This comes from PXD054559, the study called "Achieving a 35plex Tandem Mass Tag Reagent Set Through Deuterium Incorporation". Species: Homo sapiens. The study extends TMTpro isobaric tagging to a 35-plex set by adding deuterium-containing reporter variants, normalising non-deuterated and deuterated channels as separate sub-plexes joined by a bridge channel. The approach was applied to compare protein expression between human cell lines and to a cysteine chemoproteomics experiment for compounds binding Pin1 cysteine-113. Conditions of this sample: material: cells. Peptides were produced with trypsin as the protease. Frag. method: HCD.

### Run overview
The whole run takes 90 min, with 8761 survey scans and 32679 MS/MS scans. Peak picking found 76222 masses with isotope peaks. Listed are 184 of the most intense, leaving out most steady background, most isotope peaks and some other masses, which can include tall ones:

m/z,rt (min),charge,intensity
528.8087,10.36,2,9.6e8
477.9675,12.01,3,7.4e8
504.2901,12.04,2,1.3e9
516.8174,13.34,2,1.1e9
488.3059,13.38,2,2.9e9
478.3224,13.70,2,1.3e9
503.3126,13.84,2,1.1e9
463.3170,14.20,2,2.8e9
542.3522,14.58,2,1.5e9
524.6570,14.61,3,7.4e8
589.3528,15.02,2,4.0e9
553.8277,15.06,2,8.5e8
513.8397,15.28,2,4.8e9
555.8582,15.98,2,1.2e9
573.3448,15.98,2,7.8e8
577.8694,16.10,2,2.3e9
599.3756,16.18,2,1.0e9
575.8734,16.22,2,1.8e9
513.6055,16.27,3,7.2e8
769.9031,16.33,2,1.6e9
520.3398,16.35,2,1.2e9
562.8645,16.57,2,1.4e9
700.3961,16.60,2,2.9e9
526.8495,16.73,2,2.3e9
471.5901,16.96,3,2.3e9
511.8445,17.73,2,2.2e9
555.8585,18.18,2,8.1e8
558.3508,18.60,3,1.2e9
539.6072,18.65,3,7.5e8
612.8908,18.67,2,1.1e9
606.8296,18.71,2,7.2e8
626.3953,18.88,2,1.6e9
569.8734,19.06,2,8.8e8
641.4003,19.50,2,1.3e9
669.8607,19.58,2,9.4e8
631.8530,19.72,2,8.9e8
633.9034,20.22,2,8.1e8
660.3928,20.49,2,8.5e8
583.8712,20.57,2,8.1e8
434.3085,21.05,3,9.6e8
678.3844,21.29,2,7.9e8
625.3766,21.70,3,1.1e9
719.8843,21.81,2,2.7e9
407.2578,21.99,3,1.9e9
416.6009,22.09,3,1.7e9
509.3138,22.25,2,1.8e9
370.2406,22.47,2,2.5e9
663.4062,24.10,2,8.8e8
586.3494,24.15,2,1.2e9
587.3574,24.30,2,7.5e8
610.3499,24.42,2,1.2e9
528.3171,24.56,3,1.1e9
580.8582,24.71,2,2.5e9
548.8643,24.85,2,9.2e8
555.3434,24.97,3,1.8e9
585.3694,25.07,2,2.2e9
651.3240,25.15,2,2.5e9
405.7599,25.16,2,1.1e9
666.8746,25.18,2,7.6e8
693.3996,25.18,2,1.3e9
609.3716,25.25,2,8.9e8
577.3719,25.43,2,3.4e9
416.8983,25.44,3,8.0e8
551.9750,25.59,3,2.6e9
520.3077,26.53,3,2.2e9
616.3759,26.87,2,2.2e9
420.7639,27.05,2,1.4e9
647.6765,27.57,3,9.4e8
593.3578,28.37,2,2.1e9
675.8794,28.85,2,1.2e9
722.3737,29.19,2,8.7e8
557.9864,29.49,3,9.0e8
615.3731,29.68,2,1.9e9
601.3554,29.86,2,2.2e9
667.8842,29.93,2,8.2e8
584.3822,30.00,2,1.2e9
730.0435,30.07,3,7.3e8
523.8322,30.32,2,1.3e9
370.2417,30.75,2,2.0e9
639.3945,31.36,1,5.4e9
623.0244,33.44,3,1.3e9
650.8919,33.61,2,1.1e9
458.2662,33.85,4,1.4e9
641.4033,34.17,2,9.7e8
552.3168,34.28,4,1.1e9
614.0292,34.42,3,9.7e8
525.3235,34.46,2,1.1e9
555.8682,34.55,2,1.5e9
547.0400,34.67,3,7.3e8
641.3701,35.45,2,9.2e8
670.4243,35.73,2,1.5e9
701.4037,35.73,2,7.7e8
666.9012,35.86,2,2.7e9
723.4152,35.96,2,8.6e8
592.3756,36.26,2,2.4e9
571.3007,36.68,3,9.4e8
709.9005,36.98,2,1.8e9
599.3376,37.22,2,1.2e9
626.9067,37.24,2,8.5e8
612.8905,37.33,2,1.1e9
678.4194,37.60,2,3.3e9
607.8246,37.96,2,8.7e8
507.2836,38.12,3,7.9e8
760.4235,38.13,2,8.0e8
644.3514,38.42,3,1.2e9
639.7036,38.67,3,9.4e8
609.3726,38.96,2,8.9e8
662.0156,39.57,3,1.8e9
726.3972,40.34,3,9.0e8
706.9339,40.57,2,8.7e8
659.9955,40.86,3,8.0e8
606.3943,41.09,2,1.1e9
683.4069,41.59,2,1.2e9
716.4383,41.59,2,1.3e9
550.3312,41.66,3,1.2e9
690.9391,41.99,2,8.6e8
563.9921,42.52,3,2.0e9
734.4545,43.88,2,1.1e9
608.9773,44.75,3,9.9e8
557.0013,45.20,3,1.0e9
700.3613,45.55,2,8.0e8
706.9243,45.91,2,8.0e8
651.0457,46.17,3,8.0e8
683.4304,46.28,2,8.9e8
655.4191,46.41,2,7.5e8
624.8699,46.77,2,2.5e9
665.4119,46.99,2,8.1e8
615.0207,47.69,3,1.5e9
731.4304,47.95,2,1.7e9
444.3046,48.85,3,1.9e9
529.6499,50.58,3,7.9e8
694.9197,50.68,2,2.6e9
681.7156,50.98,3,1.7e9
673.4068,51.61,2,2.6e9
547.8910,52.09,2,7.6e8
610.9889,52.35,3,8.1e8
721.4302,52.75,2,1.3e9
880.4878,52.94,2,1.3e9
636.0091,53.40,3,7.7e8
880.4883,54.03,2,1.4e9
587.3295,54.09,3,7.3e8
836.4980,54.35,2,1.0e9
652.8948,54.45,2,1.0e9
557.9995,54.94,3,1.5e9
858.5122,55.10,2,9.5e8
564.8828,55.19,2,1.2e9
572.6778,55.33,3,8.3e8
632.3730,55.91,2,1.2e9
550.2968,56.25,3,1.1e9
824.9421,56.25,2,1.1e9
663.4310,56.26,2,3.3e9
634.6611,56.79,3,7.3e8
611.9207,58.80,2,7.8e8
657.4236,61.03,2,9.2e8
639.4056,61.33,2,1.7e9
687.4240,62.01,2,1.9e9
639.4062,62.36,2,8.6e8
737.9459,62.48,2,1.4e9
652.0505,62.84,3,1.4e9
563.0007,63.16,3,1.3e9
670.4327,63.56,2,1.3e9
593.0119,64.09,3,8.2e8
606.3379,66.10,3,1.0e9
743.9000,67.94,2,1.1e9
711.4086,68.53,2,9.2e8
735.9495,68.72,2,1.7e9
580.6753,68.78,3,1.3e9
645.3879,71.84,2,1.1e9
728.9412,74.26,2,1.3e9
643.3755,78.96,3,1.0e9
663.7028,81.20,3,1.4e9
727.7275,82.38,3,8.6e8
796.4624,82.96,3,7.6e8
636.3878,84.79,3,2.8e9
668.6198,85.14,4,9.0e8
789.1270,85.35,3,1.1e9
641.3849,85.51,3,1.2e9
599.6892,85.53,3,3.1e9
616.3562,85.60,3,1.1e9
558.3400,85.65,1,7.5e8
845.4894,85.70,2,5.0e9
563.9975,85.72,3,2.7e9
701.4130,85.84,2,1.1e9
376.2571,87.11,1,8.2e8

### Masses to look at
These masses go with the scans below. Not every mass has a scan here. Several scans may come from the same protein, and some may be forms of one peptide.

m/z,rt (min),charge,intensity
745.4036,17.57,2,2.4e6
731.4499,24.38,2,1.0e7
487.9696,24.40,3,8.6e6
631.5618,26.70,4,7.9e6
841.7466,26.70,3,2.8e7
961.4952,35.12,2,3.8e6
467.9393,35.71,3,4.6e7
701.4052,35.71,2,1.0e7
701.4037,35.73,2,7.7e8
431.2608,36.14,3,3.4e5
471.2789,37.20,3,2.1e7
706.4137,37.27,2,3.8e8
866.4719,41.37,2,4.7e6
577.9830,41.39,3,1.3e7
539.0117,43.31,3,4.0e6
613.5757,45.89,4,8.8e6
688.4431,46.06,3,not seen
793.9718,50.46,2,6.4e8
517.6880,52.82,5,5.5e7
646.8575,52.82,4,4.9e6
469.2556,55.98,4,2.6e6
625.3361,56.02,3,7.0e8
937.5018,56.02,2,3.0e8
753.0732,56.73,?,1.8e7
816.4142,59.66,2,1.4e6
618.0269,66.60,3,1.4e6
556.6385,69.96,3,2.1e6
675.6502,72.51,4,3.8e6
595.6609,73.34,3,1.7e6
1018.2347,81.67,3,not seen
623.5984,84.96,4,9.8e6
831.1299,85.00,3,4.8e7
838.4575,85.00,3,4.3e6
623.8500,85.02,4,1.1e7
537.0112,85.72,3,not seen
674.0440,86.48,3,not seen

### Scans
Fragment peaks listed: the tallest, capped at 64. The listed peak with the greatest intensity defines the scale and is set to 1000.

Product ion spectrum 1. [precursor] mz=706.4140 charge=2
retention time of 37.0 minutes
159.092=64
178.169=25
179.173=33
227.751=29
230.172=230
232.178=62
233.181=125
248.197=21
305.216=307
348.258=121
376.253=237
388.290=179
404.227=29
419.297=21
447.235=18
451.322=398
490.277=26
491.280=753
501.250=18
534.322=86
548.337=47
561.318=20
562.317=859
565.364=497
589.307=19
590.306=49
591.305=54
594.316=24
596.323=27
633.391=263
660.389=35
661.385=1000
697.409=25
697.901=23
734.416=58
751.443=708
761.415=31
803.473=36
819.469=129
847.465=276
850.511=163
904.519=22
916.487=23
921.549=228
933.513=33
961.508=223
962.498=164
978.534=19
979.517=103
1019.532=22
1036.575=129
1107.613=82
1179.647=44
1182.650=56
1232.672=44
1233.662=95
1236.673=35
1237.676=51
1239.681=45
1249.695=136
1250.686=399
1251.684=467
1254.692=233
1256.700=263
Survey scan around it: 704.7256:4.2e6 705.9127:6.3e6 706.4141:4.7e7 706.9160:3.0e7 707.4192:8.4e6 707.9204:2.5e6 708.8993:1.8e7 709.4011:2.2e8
Assigned peaks: 451.322 y1+ +K[TMTpro], 565.364 y2+ +N, 751.443 y3+ +W, 850.511 y4+ +V, 921.549 y5+ +A, 1036.575 y6+ +D, 376.253 b1+ +[TMTpro]-A, 491.280 b2+ +D, 562.317 b3+ +A, 661.385 b4+ +V, 847.465 b5+ +W, 961.508 b6+ +N, 548.337 y2-NH3+, 734.416 y3-NH3+, 904.519 y5-NH3+, 348.258 a1+, 534.322 a3+, 633.391 a4+, 819.469 a5+, 933.513 a6+, 697.409 precursor-H2O++, 697.901 precursor-NH3++, 159.092 imm(W), 305.216 tag ion
Best candidate: [TMTpro]-ADAVWNK[TMTpro]
Conf.: secure
Source protein: Leucine-rich PPR motif-containing protein, mitochondrial (LRPPRC, P42704)

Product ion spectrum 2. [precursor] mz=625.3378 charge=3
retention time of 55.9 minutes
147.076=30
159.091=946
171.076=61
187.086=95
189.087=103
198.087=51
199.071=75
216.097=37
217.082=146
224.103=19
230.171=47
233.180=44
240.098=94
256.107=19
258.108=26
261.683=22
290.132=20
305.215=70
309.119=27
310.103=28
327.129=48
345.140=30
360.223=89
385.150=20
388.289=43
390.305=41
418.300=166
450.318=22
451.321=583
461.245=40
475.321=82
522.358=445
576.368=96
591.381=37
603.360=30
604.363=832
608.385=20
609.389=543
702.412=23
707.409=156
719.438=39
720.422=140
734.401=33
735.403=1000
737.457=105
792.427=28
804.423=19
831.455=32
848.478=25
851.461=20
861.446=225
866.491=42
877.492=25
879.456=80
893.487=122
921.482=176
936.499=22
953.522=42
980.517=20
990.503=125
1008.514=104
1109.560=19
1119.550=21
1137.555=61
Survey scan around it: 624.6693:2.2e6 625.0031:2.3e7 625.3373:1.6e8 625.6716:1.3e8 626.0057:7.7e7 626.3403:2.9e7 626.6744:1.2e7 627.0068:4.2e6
Assigned peaks: 451.321 y1+ +K[TMTpro], 522.358 y2+ +A, 261.683 y2++, 609.389 y3+ +S, 866.491 y5+ +EQ, 953.522 y6+ +S, 418.300 b1+ +[TMTpro]-L, 475.321 b2+ +G, 604.363 b3+ +E, 735.403 b4+ +M, 921.482 b5+ +W, 1008.514 b6+ +S, 1137.555 b7+ +E, 591.381 y3-H2O+, 719.438 y4-H2O+, 720.422 y4-NH3+, 360.223 y4-H2O++, 848.478 y5-H2O+, 936.499 y6-NH3+, 990.503 b6-H2O+, 1119.550 b7-H2O+, 390.305 a1+, 576.368 a3+, 707.409 a4+, 893.487 a5+, 980.517 a6+, 1109.560 a7+, 189.087 int. SE-CO, 198.087 int. QS-H2O, 199.071 int. SE-H2O, 216.097 int. QS, 217.082 int. SE, 240.098 int. EQ-H2O, 258.108 int. EQ, 327.129 int. SEQ-H2O, 345.140 int. SEQ, 159.091 imm(W), 305.215 tag ion
Best candidate: [TMTpro]-LGEMWSEQSAK[TMTpro]
Conf.: secure
Source protein: High mobility group protein B2 (HMGB2, P26583)

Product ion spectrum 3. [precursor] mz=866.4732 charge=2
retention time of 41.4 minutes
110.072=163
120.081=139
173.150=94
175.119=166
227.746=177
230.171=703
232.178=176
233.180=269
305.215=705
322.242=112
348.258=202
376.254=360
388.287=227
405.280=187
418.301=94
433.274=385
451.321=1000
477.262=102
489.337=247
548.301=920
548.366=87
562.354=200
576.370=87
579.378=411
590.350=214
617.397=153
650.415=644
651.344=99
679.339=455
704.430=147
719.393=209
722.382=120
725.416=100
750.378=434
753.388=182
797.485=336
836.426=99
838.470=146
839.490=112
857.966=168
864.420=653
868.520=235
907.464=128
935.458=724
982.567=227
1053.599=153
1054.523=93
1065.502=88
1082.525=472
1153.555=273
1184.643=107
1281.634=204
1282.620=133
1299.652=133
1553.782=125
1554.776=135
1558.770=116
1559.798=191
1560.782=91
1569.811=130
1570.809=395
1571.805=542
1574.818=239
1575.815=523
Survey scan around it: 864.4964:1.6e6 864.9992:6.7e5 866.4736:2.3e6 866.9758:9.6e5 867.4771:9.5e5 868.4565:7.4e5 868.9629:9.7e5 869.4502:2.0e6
Assigned peaks: 451.321 y1+ +K[TMTpro], 579.378 y2+ +Q, 650.415 y3+ +A, 797.485 y4+ +F, 868.520 y5+ +A, 982.567 y6+ +N, 1053.599 y7+ +A, 1184.643 y8+ +M, 433.274 b1+ +[TMTpro]-Q, 548.301 b2+ +D, 679.339 b3+ +M, 750.378 b4+ +A, 864.420 b5+ +N, 935.458 b6+ +A, 1082.525 b7+ +F, 1153.555 b8+ +A, 1281.634 b9+ +Q, 562.354 y2-NH3+, 1065.502 b7-NH3+, 405.280 a1+, 651.344 a3+, 722.382 a4+, 836.426 a5+, 907.464 a6+, 857.966 precursor-NH3++, 120.081 imm(F), 305.215 tag ion
Best candidate: [TMTpro]-QDMANAFAQK[TMTpro]
Conf.: secure
Source protein: Engulfment and cell motility protein 2 (ELMO2, Q96JJ3)

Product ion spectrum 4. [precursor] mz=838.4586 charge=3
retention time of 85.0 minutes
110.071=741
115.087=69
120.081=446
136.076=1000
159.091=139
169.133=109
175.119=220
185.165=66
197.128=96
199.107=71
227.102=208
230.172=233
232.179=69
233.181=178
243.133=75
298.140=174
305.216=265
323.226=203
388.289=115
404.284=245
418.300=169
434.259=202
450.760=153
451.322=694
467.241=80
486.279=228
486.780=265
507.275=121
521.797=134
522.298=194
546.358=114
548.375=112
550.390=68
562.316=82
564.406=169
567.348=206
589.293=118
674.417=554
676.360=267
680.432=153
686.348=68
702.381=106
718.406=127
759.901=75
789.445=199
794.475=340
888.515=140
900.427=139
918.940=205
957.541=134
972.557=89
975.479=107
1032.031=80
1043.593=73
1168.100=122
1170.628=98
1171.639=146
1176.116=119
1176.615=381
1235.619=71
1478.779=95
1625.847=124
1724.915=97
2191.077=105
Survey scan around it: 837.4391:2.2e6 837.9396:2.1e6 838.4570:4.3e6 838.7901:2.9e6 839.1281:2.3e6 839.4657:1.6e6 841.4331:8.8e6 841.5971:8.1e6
Assigned peaks: 451.322 y1+ +K[TMTpro], 564.406 y2+ +I, 1478.779 y10+, 1625.847 y11+ +F, 1724.915 y12+ +V, 434.259 b1+ +[TMTpro]-E, 562.316 b2+ +Q, 676.360 b3+ +N, 789.445 b4+ +I, 888.515 b5+ +V, 1032.031 y15-NH3++, 120.081 imm(F), 136.076 imm(Y), 305.216 tag ion
Best candidate: [TMTpro]-EQNIVFNAETYSNLIK[TMTpro] + a sodium ion in place of a proton (+21.982 Da) (site open)
Conf.: probable
Source protein: Leucine-rich PPR motif-containing protein, mitochondrial (LRPPRC, P42704)

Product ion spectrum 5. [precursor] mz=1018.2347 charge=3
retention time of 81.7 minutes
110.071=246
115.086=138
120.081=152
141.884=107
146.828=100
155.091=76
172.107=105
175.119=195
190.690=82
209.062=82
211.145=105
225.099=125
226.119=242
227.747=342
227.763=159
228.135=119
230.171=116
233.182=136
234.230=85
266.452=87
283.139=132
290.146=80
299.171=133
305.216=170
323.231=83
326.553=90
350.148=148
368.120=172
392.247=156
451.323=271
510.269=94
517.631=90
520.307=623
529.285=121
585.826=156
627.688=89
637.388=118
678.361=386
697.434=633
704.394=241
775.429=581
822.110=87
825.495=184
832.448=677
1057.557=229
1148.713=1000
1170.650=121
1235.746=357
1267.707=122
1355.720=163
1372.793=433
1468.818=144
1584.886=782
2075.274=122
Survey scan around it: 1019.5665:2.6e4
Assigned peaks: 175.119 y1+ +R, 697.434 y7+, 825.495 y8+ +Q, 1148.713 y11+ +PLL, 1235.746 y12+ +S, 1372.793 y13+ +H, 1584.886 y15+ +PD, 392.247 b1+ +[TMTpro]-S, 520.307 b2+ +Q, 704.394 b4+ +PS, 775.429 b5+ +A, 832.448 b6+ +G, 1057.557 b8+ +PQ, 1170.650 b9+ +L, 1355.720 b11+ +NA, 1468.818 b12+ +L, 211.145 int. LP, 225.099 int. HS, 226.119 int. QP, 228.135 int. LN, 283.139 int. GPQ, 299.171 int. LNA, 350.148 int. PDH, 110.071 imm(H), 305.216 tag ion
Best candidate: [TMTpro]-SQPSAGPQLNALPDHSPLLQPGLAALR
Conf.: secure
Source protein: Alpha-tocopherol transfer protein (TTPA, P49638)

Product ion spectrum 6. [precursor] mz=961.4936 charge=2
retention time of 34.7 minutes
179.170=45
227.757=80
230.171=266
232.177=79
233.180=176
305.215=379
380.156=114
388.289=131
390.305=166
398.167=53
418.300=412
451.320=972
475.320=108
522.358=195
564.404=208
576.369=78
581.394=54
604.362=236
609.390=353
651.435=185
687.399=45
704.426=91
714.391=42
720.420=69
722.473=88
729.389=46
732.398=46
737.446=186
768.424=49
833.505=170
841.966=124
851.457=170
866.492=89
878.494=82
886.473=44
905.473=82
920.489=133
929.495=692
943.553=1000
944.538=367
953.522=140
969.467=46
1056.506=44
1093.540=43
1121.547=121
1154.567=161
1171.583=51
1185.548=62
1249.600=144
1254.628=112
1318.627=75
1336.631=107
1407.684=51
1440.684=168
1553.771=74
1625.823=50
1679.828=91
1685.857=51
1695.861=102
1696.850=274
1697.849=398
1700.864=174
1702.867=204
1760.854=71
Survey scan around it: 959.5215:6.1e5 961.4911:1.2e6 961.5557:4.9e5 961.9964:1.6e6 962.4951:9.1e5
Relative to scan 2, this peptide measures about 47.98 Da heavier. The peaks in common include that scan's b1+, b2+, b3+, y1+, y2+, y3+, y5+ and y6+. Moved by the same mass: scan 2's b5+ to 969.467, b6+ to 1056.506, b7+ to 1185.548.
Assigned peaks: 451.320 y1+ +K[TMTpro], 522.358 y2+ +A, 609.390 y3+ +S, 737.446 y4+ +Q, 866.492 y5+ +E, 953.522 y6+ +S, 1171.583 y7+ +W[Dioxidation], 1318.627 y8+ +M[Oxidation], 418.300 b1+ +[TMTpro]-L, 475.320 b2+ +G, 604.362 b3+ +E, 969.467 b5+ +M[Oxidation]W[Dioxidation], 1056.506 b6+ +S, 1185.548 b7+ +E, 720.420 y4-NH3+, 1154.567 y7-NH3+, 1254.628 y8-CH4SO+, 1440.684 y10-CH4SO+, 687.399 b4-CH4SO+, 905.473 b5-CH4SO+, 1121.547 b7-CH4SO+, 1249.600 b8-CH4SO+, 1336.631 b9-CH4SO+, 390.305 a1+, 576.369 a3+, 929.495 precursor-CH4SO++, 305.215 tag ion
Best candidate: [TMTpro]-LGEM[Oxidation]W[Dioxidation]SEQSAK[TMTpro]
Conf.: probable
Source protein: High mobility group protein B2 (HMGB2, P26583)

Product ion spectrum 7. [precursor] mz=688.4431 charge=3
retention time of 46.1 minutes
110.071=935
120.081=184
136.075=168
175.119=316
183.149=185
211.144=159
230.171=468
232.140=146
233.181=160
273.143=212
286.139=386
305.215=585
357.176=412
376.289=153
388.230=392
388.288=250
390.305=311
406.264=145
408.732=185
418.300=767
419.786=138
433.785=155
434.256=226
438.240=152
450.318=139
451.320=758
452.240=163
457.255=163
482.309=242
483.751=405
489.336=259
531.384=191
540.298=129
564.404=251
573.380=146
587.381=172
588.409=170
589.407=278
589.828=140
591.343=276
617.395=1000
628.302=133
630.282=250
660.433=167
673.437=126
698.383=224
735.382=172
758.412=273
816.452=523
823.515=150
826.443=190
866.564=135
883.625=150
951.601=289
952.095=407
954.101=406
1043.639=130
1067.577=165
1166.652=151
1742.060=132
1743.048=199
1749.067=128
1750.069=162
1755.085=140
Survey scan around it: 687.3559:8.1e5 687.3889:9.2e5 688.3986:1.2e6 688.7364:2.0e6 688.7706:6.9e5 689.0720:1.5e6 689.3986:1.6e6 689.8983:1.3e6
Assigned peaks: 451.320 y1+ +K[TMTpro], 883.625 y2+ +K[TMTpro], 823.515 y9++, 418.300 b1+ +[TMTpro]-I, 531.384 b2+ +I, 588.409 b3+ +G, 1043.639 b7+, 390.305 a1+, 357.176 int. INE, 110.071 imm(H), 305.215 tag ion
Best candidate: [TMTpro]-IIGVINEHK[TMTpro]K[TMTpro]
Conf.: secure
Source protein: ATP-dependent RNA helicase DHX29 (DHX29, Q7Z478)

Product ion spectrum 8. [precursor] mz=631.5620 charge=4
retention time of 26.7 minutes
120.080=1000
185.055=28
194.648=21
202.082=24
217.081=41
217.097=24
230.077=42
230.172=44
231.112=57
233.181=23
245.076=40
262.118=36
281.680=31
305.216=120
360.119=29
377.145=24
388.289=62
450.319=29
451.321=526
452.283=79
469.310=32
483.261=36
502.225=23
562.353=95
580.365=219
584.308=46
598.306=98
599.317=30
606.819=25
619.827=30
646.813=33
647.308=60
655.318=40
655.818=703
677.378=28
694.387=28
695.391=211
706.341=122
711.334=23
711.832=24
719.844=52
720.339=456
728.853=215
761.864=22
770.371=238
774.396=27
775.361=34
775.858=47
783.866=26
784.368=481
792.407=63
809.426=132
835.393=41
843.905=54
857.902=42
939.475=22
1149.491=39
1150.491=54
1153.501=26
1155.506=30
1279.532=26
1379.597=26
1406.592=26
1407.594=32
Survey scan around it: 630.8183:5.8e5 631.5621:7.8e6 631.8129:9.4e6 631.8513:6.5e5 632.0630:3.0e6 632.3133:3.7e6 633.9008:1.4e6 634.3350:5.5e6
Assigned peaks: 451.321 y1+ +K[TMTpro], 580.365 y2+ +E, 695.391 y3+ +D, 452.283 b1+ +[TMTpro]-F, 694.387 b3+ +QN, 483.261 b5++ +DR, 598.306 b7++ +TE, 655.818 b8++ +D, 720.339 b9++ +E, 784.368 b10++ +Q, 857.902 b11++ +F, 562.353 y2-H2O+, 281.680 y2-H2O++, 677.378 y3-H2O+, 792.407 y4-NH3+, 939.475 y5-NH3+, 646.813 b8-H2O++, 647.308 b8-NH3++, 711.334 b9-H2O++, 711.832 b9-NH3++, 775.361 b10-H2O++, 775.858 b10-NH3++, 202.082 int. ND-CO, 217.081 int. ED-CO, 230.077 int. ND, 245.076 int. ED, 262.118 int. FN, 377.145 int. FND, 502.225 int. DRTE, 120.080 imm(F), 305.216 tag ion
Best candidate: [TMTpro]-FQNDRTEDEQFNDEK[TMTpro]
Conf.: secure
Source protein: Calcium-binding protein 39 (CAB39, Q9Y376)

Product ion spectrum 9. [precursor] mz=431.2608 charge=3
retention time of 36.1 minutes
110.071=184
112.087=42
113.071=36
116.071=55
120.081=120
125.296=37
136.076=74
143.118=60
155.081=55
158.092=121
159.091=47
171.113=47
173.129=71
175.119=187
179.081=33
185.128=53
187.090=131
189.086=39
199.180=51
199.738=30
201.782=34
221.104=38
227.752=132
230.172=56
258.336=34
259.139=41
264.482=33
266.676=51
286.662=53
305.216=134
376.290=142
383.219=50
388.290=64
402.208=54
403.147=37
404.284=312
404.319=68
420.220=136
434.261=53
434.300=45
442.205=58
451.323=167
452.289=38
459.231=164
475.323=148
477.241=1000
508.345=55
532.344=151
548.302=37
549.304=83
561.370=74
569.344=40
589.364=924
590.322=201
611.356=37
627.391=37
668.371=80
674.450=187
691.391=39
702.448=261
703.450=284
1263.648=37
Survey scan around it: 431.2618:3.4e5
Assigned peaks: 175.119 y1+ +R, 420.220 y4+ +SGT, 477.241 y5+ +G, 590.322 y6+ +L, 404.284 b1+ +[TMTpro]-V, 475.323 b2+ +A, 532.344 b3+ +G, 589.364 b4+ +G, 702.448 b5+ +L, 158.092 y1-NH3+, 259.139 y2-NH3+, 402.208 y4-H2O+, 459.231 y5-H2O+, 286.662 y6-H2O++, 376.290 a1+, 561.370 a4+, 674.450 a5+, 143.118 int. GL-CO, 171.113 int. GL, 112.087 imm(R-NH3), 305.216 tag ion
Best candidate: [TMTpro]-VAGGLLGSGTR
Conf.: secure
Source protein: Leucine zipper putative tumor suppressor 2 (LZTS2, Q9BRK4)

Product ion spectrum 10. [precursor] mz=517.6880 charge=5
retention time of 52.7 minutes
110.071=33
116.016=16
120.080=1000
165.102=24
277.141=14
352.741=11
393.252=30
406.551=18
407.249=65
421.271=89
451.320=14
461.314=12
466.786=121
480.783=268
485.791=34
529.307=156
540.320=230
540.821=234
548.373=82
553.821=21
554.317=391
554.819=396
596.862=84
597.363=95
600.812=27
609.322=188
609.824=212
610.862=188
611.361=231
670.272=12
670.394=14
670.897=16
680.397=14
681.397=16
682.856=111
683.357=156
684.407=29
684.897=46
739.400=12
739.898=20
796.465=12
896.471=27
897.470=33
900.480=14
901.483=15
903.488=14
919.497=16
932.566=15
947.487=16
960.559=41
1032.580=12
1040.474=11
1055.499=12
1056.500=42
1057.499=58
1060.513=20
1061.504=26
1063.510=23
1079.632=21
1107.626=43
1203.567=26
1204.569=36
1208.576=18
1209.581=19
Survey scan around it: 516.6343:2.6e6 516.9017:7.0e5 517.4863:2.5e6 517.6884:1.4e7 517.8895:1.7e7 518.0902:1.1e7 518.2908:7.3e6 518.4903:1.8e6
Assigned peaks: 451.320 y1+ +K[TMTpro], 548.373 y2+ +P, 352.741 y3++ +R, 421.271 y4++ +H, 485.791 y5++ +E, 529.307 y6++ +S, 609.322 y7++ +C[Carbamidomethyl], 406.551 y7+++, 682.856 y8++ +F, 739.400 y9++ +L, 461.314 b1+ +[TMTpro]-R, 407.249 b5++, 960.559 b6+ +F, 480.783 b6++, 1107.626 b7+ +F, 554.317 b7++, 610.862 b8++ +L, 600.812 y7-NH3++, 796.465 b5-NH3+, 932.566 a6+, 1079.632 a7+, 110.071 imm(H), 120.080 imm(F), 554.819 b7++ 13C, 609.824 y7++ 13C, 611.361 b8++ 13C, 683.357 y8++ 13C, 739.898 y9++ 13C
Best candidate: [TMTpro]-RPPSAFFLFC[Carbamidomethyl]SEHRPK[TMTpro]
Conf.: secure
Source protein: High mobility group protein B2 (HMGB2, P26583)

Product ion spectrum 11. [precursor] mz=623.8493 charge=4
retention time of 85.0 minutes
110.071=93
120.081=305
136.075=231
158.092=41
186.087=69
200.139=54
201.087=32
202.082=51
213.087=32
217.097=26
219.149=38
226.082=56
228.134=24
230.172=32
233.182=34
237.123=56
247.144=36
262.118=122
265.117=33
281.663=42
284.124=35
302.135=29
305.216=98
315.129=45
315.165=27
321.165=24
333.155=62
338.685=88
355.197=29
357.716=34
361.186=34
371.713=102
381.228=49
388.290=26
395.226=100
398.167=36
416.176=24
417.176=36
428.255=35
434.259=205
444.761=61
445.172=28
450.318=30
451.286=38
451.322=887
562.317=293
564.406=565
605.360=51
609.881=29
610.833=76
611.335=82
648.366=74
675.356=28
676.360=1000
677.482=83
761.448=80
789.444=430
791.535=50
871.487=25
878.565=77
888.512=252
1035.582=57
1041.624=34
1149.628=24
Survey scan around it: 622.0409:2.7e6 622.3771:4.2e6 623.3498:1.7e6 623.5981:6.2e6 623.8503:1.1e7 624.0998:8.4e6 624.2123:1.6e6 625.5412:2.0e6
Assigned peaks: 451.322 y1+ +K[TMTpro], 564.406 y2+ +I, 791.535 y4+ +NL, 878.565 y5+ +S, 1041.624 y6+ +Y, 434.259 b1+ +[TMTpro]-E, 562.317 b2+ +Q, 676.360 b3+ +N, 789.444 b4+ +I, 888.512 b5+ +V, 1035.582 b6+ +F, 1149.628 b7+ +N, 871.487 b5-NH3+, 648.366 a3+, 761.448 a4+, 158.092 int. NA-CO, 186.087 int. NA, 200.139 int. NI-CO, 201.087 int. AE, 202.082 int. SN, 219.149 int. VF-CO, 228.134 int. NI, 237.123 int. TY-CO, 247.144 int. VF, 262.118 int. FN, 265.117 int. TY, 284.124 int. AET-H2O, 302.135 int. AET, 315.129 int. NAE, 315.165 int. SNL, 333.155 int. FNA, 361.186 int. VFN, 416.176 int. NAET, 120.081 imm(F), 136.075 imm(Y), 305.216 tag ion
Best candidate: [TMTpro]-EQNIVFNAETYSNLIK[TMTpro] as its M+1 isotope
Conf.: secure
Source protein: Leucine-rich PPR motif-containing protein, mitochondrial (LRPPRC, P42704)

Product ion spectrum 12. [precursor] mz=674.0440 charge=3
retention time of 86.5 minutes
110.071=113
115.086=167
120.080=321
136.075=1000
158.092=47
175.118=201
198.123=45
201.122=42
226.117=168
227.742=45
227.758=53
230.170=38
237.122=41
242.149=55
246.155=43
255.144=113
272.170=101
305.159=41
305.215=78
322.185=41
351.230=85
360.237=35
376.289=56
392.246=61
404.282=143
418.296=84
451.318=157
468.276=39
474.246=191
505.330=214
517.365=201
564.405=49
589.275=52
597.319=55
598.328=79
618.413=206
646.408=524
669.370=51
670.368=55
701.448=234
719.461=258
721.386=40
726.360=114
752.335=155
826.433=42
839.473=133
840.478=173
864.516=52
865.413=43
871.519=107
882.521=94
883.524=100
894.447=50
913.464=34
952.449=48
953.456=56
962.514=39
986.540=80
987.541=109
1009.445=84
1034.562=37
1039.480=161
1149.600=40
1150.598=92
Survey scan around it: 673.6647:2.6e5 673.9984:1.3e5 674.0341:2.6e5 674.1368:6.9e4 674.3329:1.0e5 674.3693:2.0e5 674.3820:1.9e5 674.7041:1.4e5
Assigned peaks: 175.118 y1+ +R, 322.185 y2+ +F, 598.328 y4+ +YL, 669.370 y5+ +A, 839.473 y7+ +GL, 986.540 y8+ +F, 1149.600 y9+ +Y, 404.282 b1+ +[TMTpro]-V, 517.365 b2+ +I, 646.408 b3+ +E, 871.519 b5+ +PQ, 1034.562 b6+ +Y, 158.092 y1-NH3+, 305.159 y2-NH3+, 376.289 a1+, 618.413 a3+, 198.123 int. PQ-CO, 226.117 int. PQ, 242.149 int. GLA, 120.080 imm(F), 136.075 imm(Y), 305.215 tag ion
Best candidate: [TMTpro]-VIEPQYFGLAYLFR
Conf.: secure
Source protein: Leucine-rich PPR motif-containing protein, mitochondrial (LRPPRC, P42704)

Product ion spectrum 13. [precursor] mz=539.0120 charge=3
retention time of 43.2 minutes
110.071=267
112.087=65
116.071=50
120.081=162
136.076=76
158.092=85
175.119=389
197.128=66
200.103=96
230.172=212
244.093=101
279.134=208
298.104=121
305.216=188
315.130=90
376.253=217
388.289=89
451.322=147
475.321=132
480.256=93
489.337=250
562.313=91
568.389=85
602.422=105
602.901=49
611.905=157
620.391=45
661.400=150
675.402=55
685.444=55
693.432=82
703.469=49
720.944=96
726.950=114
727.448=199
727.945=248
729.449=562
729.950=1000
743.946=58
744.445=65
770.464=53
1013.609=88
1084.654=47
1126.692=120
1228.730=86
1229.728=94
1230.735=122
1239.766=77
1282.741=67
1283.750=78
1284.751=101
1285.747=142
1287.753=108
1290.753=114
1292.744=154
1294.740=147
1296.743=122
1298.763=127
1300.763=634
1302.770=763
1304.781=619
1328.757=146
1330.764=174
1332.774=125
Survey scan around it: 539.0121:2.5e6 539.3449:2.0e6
Assigned peaks: 175.119 y1+ +R, 480.256 y4+ +SFA, 1013.609 y6+ +TK[TMTpro], 1126.692 y7+ +I, 1239.766 y8+ +I, 620.391 y8++, 376.253 b1+ +[TMTpro]-A, 489.337 b2+ +I, 602.422 b3+ +I, 703.469 b4+ +T, 568.389 b5++ +K[TMTpro], 611.905 b6++ +S, 685.444 b7++ +F, 158.092 y1-NH3+, 602.901 b6-H2O++, 112.087 imm(R-NH3), 120.081 imm(F), 305.216 tag ion
Best candidate: [TMTpro]-AIITK[TMTpro]SFAR
Conf.: secure
Source protein: Aconitate hydratase, mitochondrial (ACO2, Q99798)

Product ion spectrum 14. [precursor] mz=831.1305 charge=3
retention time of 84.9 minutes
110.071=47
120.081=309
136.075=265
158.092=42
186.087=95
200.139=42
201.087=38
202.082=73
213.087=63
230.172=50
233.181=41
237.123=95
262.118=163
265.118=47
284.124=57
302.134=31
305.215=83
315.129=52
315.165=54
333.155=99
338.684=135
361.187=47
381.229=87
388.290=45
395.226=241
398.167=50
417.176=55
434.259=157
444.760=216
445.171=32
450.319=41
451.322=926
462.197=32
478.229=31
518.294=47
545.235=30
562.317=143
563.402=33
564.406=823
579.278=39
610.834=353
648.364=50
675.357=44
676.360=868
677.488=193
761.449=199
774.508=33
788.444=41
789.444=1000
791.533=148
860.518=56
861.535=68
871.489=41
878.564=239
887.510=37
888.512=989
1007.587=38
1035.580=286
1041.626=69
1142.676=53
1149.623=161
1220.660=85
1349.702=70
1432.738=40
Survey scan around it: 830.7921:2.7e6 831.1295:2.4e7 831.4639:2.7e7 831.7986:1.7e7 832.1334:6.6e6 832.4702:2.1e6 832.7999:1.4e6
Relative to scan 4, this peptide measures about 21.98 Da lighter. Recurring here: that scan's b1+, b2+, b3+, b4+, b5+, y1+ and y2+.
Assigned peaks: 451.322 y1+ +K[TMTpro], 564.406 y2+ +I, 677.488 y3+ +L, 791.533 y4+ +N, 878.564 y5+ +S, 1041.626 y6+ +Y, 1142.676 y7+ +T, 434.259 b1+ +[TMTpro]-E, 562.317 b2+ +Q, 676.360 b3+ +N, 789.444 b4+ +I, 888.512 b5+ +V, 1035.580 b6+ +F, 1149.623 b7+ +N, 1220.660 b8+ +A, 1349.702 b9+ +E, 774.508 y4-NH3+, 861.535 y5-NH3+, 871.489 b5-NH3+, 1432.738 b10-H2O+, 648.364 a3+, 761.449 a4+, 860.518 a5+, 1007.587 a6+, 158.092 int. NA-CO, 186.087 int. NA, 201.087 int. AE, 202.082 int. SN, 237.123 int. TY-CO, 262.118 int. FN, 265.118 int. TY, 284.124 int. AET-H2O, 302.134 int. AET, 315.129 int. NAE, 315.165 int. SNL, 333.155 int. FNA, 361.187 int. VFN, 462.197 int. FNAE, 478.229 int. YSNL, 120.081 imm(F), 136.075 imm(Y), 305.215 tag ion
Best candidate: [TMTpro]-EQNIVFNAETYSNLIK[TMTpro]
Conf.: secure
Source protein: Leucine-rich PPR motif-containing protein, mitochondrial (LRPPRC, P42704)

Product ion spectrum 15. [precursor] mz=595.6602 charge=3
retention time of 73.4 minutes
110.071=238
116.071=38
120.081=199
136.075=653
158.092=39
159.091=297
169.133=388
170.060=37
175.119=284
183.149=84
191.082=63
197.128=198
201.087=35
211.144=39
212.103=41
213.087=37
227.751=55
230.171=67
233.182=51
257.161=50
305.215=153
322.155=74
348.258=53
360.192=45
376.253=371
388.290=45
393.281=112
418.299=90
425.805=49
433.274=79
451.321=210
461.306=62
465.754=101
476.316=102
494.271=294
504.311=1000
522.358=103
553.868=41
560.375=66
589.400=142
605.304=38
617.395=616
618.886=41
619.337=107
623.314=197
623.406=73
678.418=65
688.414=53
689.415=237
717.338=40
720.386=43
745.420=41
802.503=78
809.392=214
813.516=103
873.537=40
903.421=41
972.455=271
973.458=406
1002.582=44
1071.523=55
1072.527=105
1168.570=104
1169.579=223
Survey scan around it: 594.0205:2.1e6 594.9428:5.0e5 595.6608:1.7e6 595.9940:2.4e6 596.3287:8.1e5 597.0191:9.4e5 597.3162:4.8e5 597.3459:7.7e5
Assigned peaks: 175.119 y1+ +R, 494.271 y4+ +GYV, 623.314 y5+ +E, 809.392 y6+ +W, 972.455 y7+ +Y, 1071.523 y8+ +V, 1168.570 y9+ +P, 376.253 b1+ +[TMTpro]-A, 504.311 b2+ +Q, 617.395 b3+ +I, 813.516 b5+ +PV, 158.092 y1-NH3+, 257.161 y2-NH3+, 605.304 y5-H2O+, 348.258 a1+, 476.316 a2+, 589.400 a3+, 169.133 int. PV-CO, 183.149 int. IP-CO, 197.128 int. PV, 211.144 int. IP, 360.192 int. PVY, 136.075 imm(Y), 159.091 imm(W), 305.215 tag ion
Best candidate: [TMTpro]-AQIPVYWEGYVR
Conf.: secure
Source protein: Transmembrane protein 70, mitochondrial (TMEM70, Q9BUB7)

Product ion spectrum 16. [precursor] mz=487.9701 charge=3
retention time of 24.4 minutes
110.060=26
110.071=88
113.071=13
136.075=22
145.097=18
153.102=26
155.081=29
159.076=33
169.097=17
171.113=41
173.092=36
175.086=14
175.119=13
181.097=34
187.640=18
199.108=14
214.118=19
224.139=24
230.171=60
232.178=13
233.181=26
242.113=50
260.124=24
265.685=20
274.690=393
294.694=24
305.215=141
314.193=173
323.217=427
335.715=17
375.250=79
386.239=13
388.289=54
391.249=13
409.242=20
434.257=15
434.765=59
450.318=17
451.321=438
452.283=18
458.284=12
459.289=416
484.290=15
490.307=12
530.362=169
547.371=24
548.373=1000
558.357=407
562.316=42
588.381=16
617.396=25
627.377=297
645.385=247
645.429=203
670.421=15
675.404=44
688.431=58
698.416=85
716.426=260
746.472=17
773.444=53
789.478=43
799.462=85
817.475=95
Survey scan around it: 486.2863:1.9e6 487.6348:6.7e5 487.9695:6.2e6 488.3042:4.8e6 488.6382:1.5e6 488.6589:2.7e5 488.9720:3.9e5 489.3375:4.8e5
Assigned peaks: 451.321 y1+ +K[TMTpro], 548.373 y2+ +P, 274.690 y2++, 645.429 y3+ +P, 323.217 y3++, 746.472 y4+ +T, 459.289 b2+ +[TMTpro]-PG, 558.357 b3+ +V, 645.385 b4+ +S, 716.426 b5+ +A, 817.475 b6+ +T, 627.377 b4-H2O+, 698.416 b5-H2O+, 799.462 b6-H2O+, 530.362 a3+, 617.396 a4+, 688.431 a5+, 789.478 a6+, 145.097 int. AT-CO, 155.081 int. AT-H2O, 159.076 int. SA, 171.113 int. TP-CO, 173.092 int. AT, 181.097 int. TP-H2O, 199.108 int. TP, 242.113 int. SAT-H2O, 260.124 int. SAT, 305.215 tag ion
Best candidate: [TMTpro]-PGVSATPPK[TMTpro]
Conf.: secure
Source protein: Microtubule-associated protein 1S (MAP1S, Q66K74)

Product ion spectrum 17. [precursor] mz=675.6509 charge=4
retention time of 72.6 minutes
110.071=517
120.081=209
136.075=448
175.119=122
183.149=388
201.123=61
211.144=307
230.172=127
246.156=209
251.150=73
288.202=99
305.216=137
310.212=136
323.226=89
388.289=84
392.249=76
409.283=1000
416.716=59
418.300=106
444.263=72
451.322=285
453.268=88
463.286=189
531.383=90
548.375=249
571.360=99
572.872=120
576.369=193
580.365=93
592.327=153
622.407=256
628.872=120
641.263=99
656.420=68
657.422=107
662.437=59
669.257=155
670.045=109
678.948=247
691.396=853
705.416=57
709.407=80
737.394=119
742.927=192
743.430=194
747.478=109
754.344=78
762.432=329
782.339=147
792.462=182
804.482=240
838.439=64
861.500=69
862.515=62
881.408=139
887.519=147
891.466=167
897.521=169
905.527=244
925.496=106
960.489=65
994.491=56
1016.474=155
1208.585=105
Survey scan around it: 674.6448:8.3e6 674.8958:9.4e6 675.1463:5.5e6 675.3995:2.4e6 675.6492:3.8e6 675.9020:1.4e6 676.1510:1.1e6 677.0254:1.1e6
Assigned peaks: 451.322 y1+ +K[TMTpro], 580.365 y2+ +E, 709.407 y3+ +E, 571.360 y4++ +K[TMTpro], 628.872 y5++ +D, 742.927 y7++ +VE, 792.462 y8++ +V, 392.249 b1+ +[TMTpro]-S, 463.286 b2+ +A, 576.369 b3+ +I, 691.396 b4+ +D, 804.482 b5+ +L, 905.527 b6+ +T, 887.519 b6-H2O+, 548.375 a3+, 310.212 int. PIV, 409.283 int. PIVV, 305.216 tag ion, 743.430 y7++ 13C
Best candidate: [TMTpro]-SAIDLTPIVVEDK[TMTpro]EEK[TMTpro] as its M+1 isotope
Conf.: secure
Source protein: Chromodomain-helicase-DNA-binding protein 4 (CHD4, Q14839)

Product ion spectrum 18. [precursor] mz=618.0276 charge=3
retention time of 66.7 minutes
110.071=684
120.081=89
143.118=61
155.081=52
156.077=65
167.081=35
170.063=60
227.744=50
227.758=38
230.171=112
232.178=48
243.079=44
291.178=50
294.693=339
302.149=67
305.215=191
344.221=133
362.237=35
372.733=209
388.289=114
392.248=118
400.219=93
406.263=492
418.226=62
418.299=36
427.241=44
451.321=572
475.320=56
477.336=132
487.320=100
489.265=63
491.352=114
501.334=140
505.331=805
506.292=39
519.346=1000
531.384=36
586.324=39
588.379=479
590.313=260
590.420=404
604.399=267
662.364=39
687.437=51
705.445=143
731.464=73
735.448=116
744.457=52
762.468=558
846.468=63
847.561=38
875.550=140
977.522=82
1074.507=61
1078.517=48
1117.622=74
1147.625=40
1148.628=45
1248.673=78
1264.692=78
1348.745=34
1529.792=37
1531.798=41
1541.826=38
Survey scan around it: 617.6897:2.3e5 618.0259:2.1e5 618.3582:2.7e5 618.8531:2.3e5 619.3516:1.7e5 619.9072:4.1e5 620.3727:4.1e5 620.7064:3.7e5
Assigned peaks: 451.321 y1+ +K[TMTpro], 588.379 y2+ +H, 294.693 y2++, 735.448 y3+ +F, 977.522 y5+ +E[Dehydrated]M, 489.265 y5++, 1147.625 y7+ +GI, 1248.673 y8+ +T, 406.263 b1+ +[TMTpro]-T, 505.331 b2+ +V, 604.399 b3+ +V, 705.445 b4+ +T, 762.468 b5+ +G, 875.550 b6+ +I, 1117.622 b8+ +E[Dehydrated]M, 1264.692 b9+ +F, 487.320 b2-H2O+, 687.437 b4-H2O+, 744.457 b5-H2O+, 477.336 a2+, 847.561 a6+, 243.079 int. E[Dehydrated]M, 110.071 imm(H), 120.081 imm(F), 305.215 tag ion, 1148.628 y7+ 13C
Best candidate: [TMTpro]-TVVTGIE[Dehydrated]MFHK[TMTpro]
Conf.: probable
Source protein: Elongation factor Tu, mitochondrial (TUFM, P49411)

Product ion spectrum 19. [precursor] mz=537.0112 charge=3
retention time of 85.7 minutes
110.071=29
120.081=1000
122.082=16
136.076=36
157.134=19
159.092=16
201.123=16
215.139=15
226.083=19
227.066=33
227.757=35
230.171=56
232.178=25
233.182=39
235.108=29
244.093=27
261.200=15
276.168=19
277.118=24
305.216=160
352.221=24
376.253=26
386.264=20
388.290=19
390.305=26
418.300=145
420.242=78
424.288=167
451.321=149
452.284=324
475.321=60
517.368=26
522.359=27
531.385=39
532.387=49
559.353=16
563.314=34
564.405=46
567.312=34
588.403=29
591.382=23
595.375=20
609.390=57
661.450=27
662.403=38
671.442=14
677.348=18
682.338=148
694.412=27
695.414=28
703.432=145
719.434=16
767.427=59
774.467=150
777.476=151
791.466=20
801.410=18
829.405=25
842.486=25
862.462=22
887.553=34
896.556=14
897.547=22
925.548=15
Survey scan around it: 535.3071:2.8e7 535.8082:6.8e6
Assigned peaks: 451.321 y1+ +K[TMTpro], 609.390 y3+ +AS, 376.253 b1+ +[TMTpro]-A, 475.321 b2+ +V, 588.403 b3+ +L, 703.432 b4+ +D, 774.467 b5+ +A, 887.553 b6+ +L, 591.382 y3-H2O+, 305.216 tag ion
Best candidate: [TMTpro]-AVLDALLASK[TMTpro]
Conf.: secure
Source protein: Microtubule-associated protein 1S (MAP1S, Q66K74)

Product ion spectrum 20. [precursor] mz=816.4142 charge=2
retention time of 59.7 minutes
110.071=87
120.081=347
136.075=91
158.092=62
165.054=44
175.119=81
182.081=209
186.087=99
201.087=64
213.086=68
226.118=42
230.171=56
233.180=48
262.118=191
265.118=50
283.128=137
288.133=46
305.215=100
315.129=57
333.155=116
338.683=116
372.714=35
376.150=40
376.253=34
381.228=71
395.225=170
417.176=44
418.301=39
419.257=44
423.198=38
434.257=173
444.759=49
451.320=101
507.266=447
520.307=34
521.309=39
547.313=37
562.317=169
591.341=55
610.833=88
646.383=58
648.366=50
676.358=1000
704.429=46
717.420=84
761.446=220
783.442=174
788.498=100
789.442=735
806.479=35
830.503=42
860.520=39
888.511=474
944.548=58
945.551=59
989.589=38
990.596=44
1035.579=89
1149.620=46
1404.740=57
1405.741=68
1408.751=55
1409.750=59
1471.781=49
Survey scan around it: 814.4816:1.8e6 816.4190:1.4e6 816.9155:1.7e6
Against scan 14, this peptide measures about 859.56 Da lighter. The peaks in common include that scan's b1+, b2+, b3+, b4+, b5+, b6+ and b7+. Shifted by that mass: scan 14's y7+ to 283.128 (y2+ here).
Assigned peaks: 182.081 y1+ +Y, 283.128 y2+ +T, 434.257 b1+ +[TMTpro]-E, 562.317 b2+ +Q, 676.358 b3+ +N, 789.442 b4+ +I, 888.511 b5+ +V, 1035.579 b6+ +F, 1149.620 b7+ +N, 265.118 y2-H2O+, 648.366 a3+, 761.446 a4+, 860.520 a5+, 158.092 int. NA-CO, 186.087 int. NA, 201.087 int. AE, 262.118 int. FN, 315.129 int. NAE, 333.155 int. FNA, 120.081 imm(F), 136.075 imm(Y), 305.215 tag ion
Best candidate: [TMTpro]-EQNIVFNAETY
Conf.: secure
Source protein: Leucine-rich PPR motif-containing protein, mitochondrial (LRPPRC, P42704)

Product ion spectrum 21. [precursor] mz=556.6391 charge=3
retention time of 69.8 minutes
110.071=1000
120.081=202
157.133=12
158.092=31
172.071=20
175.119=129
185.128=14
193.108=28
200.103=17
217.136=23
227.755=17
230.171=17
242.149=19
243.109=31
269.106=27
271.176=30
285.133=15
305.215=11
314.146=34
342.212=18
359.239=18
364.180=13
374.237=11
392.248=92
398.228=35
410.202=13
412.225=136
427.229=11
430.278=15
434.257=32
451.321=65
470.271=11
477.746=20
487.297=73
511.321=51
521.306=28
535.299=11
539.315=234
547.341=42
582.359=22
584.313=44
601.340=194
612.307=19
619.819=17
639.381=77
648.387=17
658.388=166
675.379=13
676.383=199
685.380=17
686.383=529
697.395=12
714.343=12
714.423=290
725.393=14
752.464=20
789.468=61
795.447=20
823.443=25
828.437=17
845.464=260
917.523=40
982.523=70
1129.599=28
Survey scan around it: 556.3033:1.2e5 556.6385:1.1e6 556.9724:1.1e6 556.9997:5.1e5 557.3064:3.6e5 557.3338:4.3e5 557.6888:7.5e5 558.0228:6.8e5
Assigned peaks: 175.119 y1+ +R, 359.239 y3+ +AL, 430.278 y4+ +A, 487.297 y5+ +G, 601.340 y6+ +N, 714.423 y7+ +L, 845.464 y8+ +M, 982.523 y9+ +H, 1129.599 y10+ +F, 392.248 b1+ +[TMTpro]-S, 539.315 b2+ +F, 686.383 b3+ +F, 823.443 b4+ +H, 412.225 b4++, 477.746 b5++ +M, 619.819 b8++ +LNG, 158.092 y1-NH3+, 271.176 y2-NH3+, 342.212 y3-NH3+, 470.271 y5-NH3+, 584.313 y6-NH3+, 697.395 y7-NH3+, 828.437 y8-NH3+, 521.306 b2-H2O+, 511.321 a2+, 658.388 a3+, 795.447 a4+, 157.133 int. AL-CO, 172.071 int. NG, 185.128 int. AL, 200.103 int. GAA, 243.109 int. NGA, 269.106 int. HM, 285.133 int. FH, 314.146 int. NGAA, 110.071 imm(H), 120.081 imm(F), 305.215 tag ion
Best candidate: [TMTpro]-SFFHMLNGAALR
Conf.: secure
Source protein: Leucine-rich PPR motif-containing protein, mitochondrial (LRPPRC, P42704)

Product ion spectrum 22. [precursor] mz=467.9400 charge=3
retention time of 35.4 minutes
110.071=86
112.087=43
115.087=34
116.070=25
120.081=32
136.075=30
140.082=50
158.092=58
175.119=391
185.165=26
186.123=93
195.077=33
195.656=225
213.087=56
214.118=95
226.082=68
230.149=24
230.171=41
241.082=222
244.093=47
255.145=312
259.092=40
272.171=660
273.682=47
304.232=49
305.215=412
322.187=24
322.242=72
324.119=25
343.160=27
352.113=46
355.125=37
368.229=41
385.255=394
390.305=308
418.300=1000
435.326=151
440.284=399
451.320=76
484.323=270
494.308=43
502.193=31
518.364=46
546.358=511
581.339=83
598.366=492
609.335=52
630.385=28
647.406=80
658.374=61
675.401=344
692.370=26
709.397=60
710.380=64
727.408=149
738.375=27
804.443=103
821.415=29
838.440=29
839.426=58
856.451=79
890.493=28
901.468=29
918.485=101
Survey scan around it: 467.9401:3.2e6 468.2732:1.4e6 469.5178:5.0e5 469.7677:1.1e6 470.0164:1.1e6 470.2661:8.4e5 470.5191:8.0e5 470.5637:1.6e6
Assigned peaks: 175.119 y1+ +R, 272.171 y2+ +P, 385.255 y3+ +I, 484.323 y4+ +V, 598.366 y5+ +N, 727.408 y6+ +E, 856.451 y7+ +E, 418.300 b1+ +[TMTpro]-I, 546.358 b2+ +Q, 675.401 b3+ +E, 804.443 b4+ +E, 918.485 b5+ +N, 158.092 y1-NH3+, 255.145 y2-NH3+, 368.229 y3-NH3+, 581.339 y5-NH3+, 709.397 y6-H2O+, 710.380 y6-NH3+, 838.440 y7-H2O+, 839.426 y7-NH3+, 658.374 b3-NH3+, 390.305 a1+, 518.364 a2+, 647.406 a3+, 890.493 a5+, 186.123 int. NV-CO, 214.118 int. NV, 226.082 int. EN-H2O, 241.082 int. EE-H2O, 244.093 int. EN, 259.092 int. EE, 343.160 int. ENV, 112.087 imm(R-NH3), 305.215 tag ion
Best candidate: [TMTpro]-IQEENVIPR
Conf.: secure
Source protein: Leucine-rich PPR motif-containing protein, mitochondrial (LRPPRC, P42704)

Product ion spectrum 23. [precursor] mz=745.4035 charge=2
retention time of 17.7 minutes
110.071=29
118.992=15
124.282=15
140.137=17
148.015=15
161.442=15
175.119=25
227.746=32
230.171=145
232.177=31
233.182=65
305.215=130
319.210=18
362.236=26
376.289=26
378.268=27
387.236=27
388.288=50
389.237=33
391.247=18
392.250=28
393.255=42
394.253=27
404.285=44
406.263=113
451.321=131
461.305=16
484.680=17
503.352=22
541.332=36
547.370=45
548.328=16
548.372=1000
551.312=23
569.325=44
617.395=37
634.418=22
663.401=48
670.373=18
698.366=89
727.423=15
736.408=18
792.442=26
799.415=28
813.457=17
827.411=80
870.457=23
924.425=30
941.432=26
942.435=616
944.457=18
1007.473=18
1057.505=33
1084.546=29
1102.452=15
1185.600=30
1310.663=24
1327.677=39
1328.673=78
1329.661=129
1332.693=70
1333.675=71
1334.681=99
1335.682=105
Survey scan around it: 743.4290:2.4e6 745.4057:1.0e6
Assigned peaks: 451.321 y1+ +K[TMTpro], 548.372 y2+ +P, 663.401 y3+ +D, 792.442 y4+ +E, 1084.546 y6+ +YE, 406.263 b1+ +[TMTpro]-T, 569.325 b2+ +Y, 698.366 b3+ +E, 827.411 b4+ +E, 942.435 b5+ +D, 551.312 b2-H2O+, 924.425 b5-H2O+, 378.268 a1+, 541.332 a2+, 670.373 a3+, 799.415 a4+, 305.215 tag ion
Best candidate: [TMTpro]-TYEEDPK[TMTpro]
Conf.: secure
Source protein: ATP-dependent RNA helicase DHX29 (DHX29, Q7Z478)

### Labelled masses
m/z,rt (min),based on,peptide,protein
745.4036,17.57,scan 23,[TMTpro]-TYEEDPK[TMTpro],DHX29
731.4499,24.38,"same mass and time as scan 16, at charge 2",[TMTpro]-PGVSATPPK[TMTpro],MAP1S
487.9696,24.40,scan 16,[TMTpro]-PGVSATPPK[TMTpro],MAP1S
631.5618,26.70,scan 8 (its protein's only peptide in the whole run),[TMTpro]-FQNDRTEDEQFNDEK[TMTpro],CAB39 (rests on one peptide)
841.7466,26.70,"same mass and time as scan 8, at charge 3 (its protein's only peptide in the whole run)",[TMTpro]-FQNDRTEDEQFNDEK[TMTpro],CAB39 (rests on one peptide)
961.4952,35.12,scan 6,[TMTpro]-LGEM[Oxidation]W[Dioxidation]SEQSAK[TMTpro],HMGB2
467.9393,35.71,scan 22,[TMTpro]-IQEENVIPR,LRPPRC
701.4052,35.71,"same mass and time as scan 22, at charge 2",[TMTpro]-IQEENVIPR,LRPPRC
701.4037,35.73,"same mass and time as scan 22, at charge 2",[TMTpro]-IQEENVIPR,LRPPRC
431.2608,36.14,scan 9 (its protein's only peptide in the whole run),[TMTpro]-VAGGLLGSGTR,LZTS2 (rests on one peptide)
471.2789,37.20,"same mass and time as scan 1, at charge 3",[TMTpro]-ADAVWNK[TMTpro],LRPPRC
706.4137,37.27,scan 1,[TMTpro]-ADAVWNK[TMTpro],LRPPRC
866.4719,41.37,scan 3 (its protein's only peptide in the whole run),[TMTpro]-QDMANAFAQK[TMTpro],ELMO2 (rests on one peptide)
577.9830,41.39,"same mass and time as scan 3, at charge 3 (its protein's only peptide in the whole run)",[TMTpro]-QDMANAFAQK[TMTpro],ELMO2 (rests on one peptide)
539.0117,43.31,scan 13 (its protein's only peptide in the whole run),[TMTpro]-AIITK[TMTpro]SFAR,ACO2 (rests on one peptide)
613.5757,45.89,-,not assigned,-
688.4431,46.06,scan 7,[TMTpro]-IIGVINEHK[TMTpro]K[TMTpro],DHX29
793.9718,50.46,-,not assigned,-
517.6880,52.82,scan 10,[TMTpro]-RPPSAFFLFC[Carbamidomethyl]SEHRPK[TMTpro],HMGB2
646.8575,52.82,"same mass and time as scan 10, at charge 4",[TMTpro]-RPPSAFFLFC[Carbamidomethyl]SEHRPK[TMTpro],HMGB2
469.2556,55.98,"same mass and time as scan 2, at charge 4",[TMTpro]-LGEMWSEQSAK[TMTpro],HMGB2
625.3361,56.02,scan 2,[TMTpro]-LGEMWSEQSAK[TMTpro],HMGB2
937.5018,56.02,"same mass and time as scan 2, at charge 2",[TMTpro]-LGEMWSEQSAK[TMTpro],HMGB2
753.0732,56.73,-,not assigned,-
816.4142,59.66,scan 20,[TMTpro]-EQNIVFNAETY,LRPPRC
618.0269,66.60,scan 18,[TMTpro]-TVVTGIE[Dehydrated]MFHK[TMTpro],TUFM
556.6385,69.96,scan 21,[TMTpro]-SFFHMLNGAALR,LRPPRC
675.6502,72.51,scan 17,[TMTpro]-SAIDLTPIVVEDK[TMTpro]EEK[TMTpro] as its M+1 isotope,CHD4
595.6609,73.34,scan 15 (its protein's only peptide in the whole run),[TMTpro]-AQIPVYWEGYVR,TMEM70 (rests on one peptide)
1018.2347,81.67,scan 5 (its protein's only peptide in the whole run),[TMTpro]-SQPSAGPQLNALPDHSPLLQPGLAALR,TTPA (rests on one peptide)
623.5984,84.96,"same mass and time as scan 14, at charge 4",[TMTpro]-EQNIVFNAETYSNLIK[TMTpro],LRPPRC
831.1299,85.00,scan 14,[TMTpro]-EQNIVFNAETYSNLIK[TMTpro],LRPPRC
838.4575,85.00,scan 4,"[TMTpro]-EQNIVFNAETYSNLIK[TMTpro] and a sodium ion in place of a proton (+21.982 Da), position not fixed by the fragments",LRPPRC
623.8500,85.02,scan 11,[TMTpro]-EQNIVFNAETYSNLIK[TMTpro] as its M+1 isotope,LRPPRC
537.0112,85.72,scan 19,[TMTpro]-AVLDALLASK[TMTpro],MAP1S
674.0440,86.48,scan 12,[TMTpro]-VIEPQYFGLAYLFR,LRPPRC

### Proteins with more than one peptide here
- Scans 1, 4, 11, 12, 14, 20, 21 and 22: 6 peptides of Leucine-rich PPR motif-containing protein, mitochondrial (LRPPRC, P42704). These scans cover residues 788-799, 974-989, 1060-1075 and 1210-1223 of its 1394 residues.
- Scans 2, 6 and 10: 2 peptides of High mobility group protein B2 (HMGB2, P26583). These scans cover residues 97-112 and 129-139 of its 209 residues.
- Scans 7 and 23: 2 peptides of ATP-dependent RNA helicase DHX29 (DHX29, Q7Z478). These scans cover residues 98-107 and 209-215 of its 1369 residues.
- Scans 16 and 19: 2 peptides of Microtubule-associated protein 1S (MAP1S, Q66K74). These scans cover residues 936-944 and 991-1000 of its 1059 residues.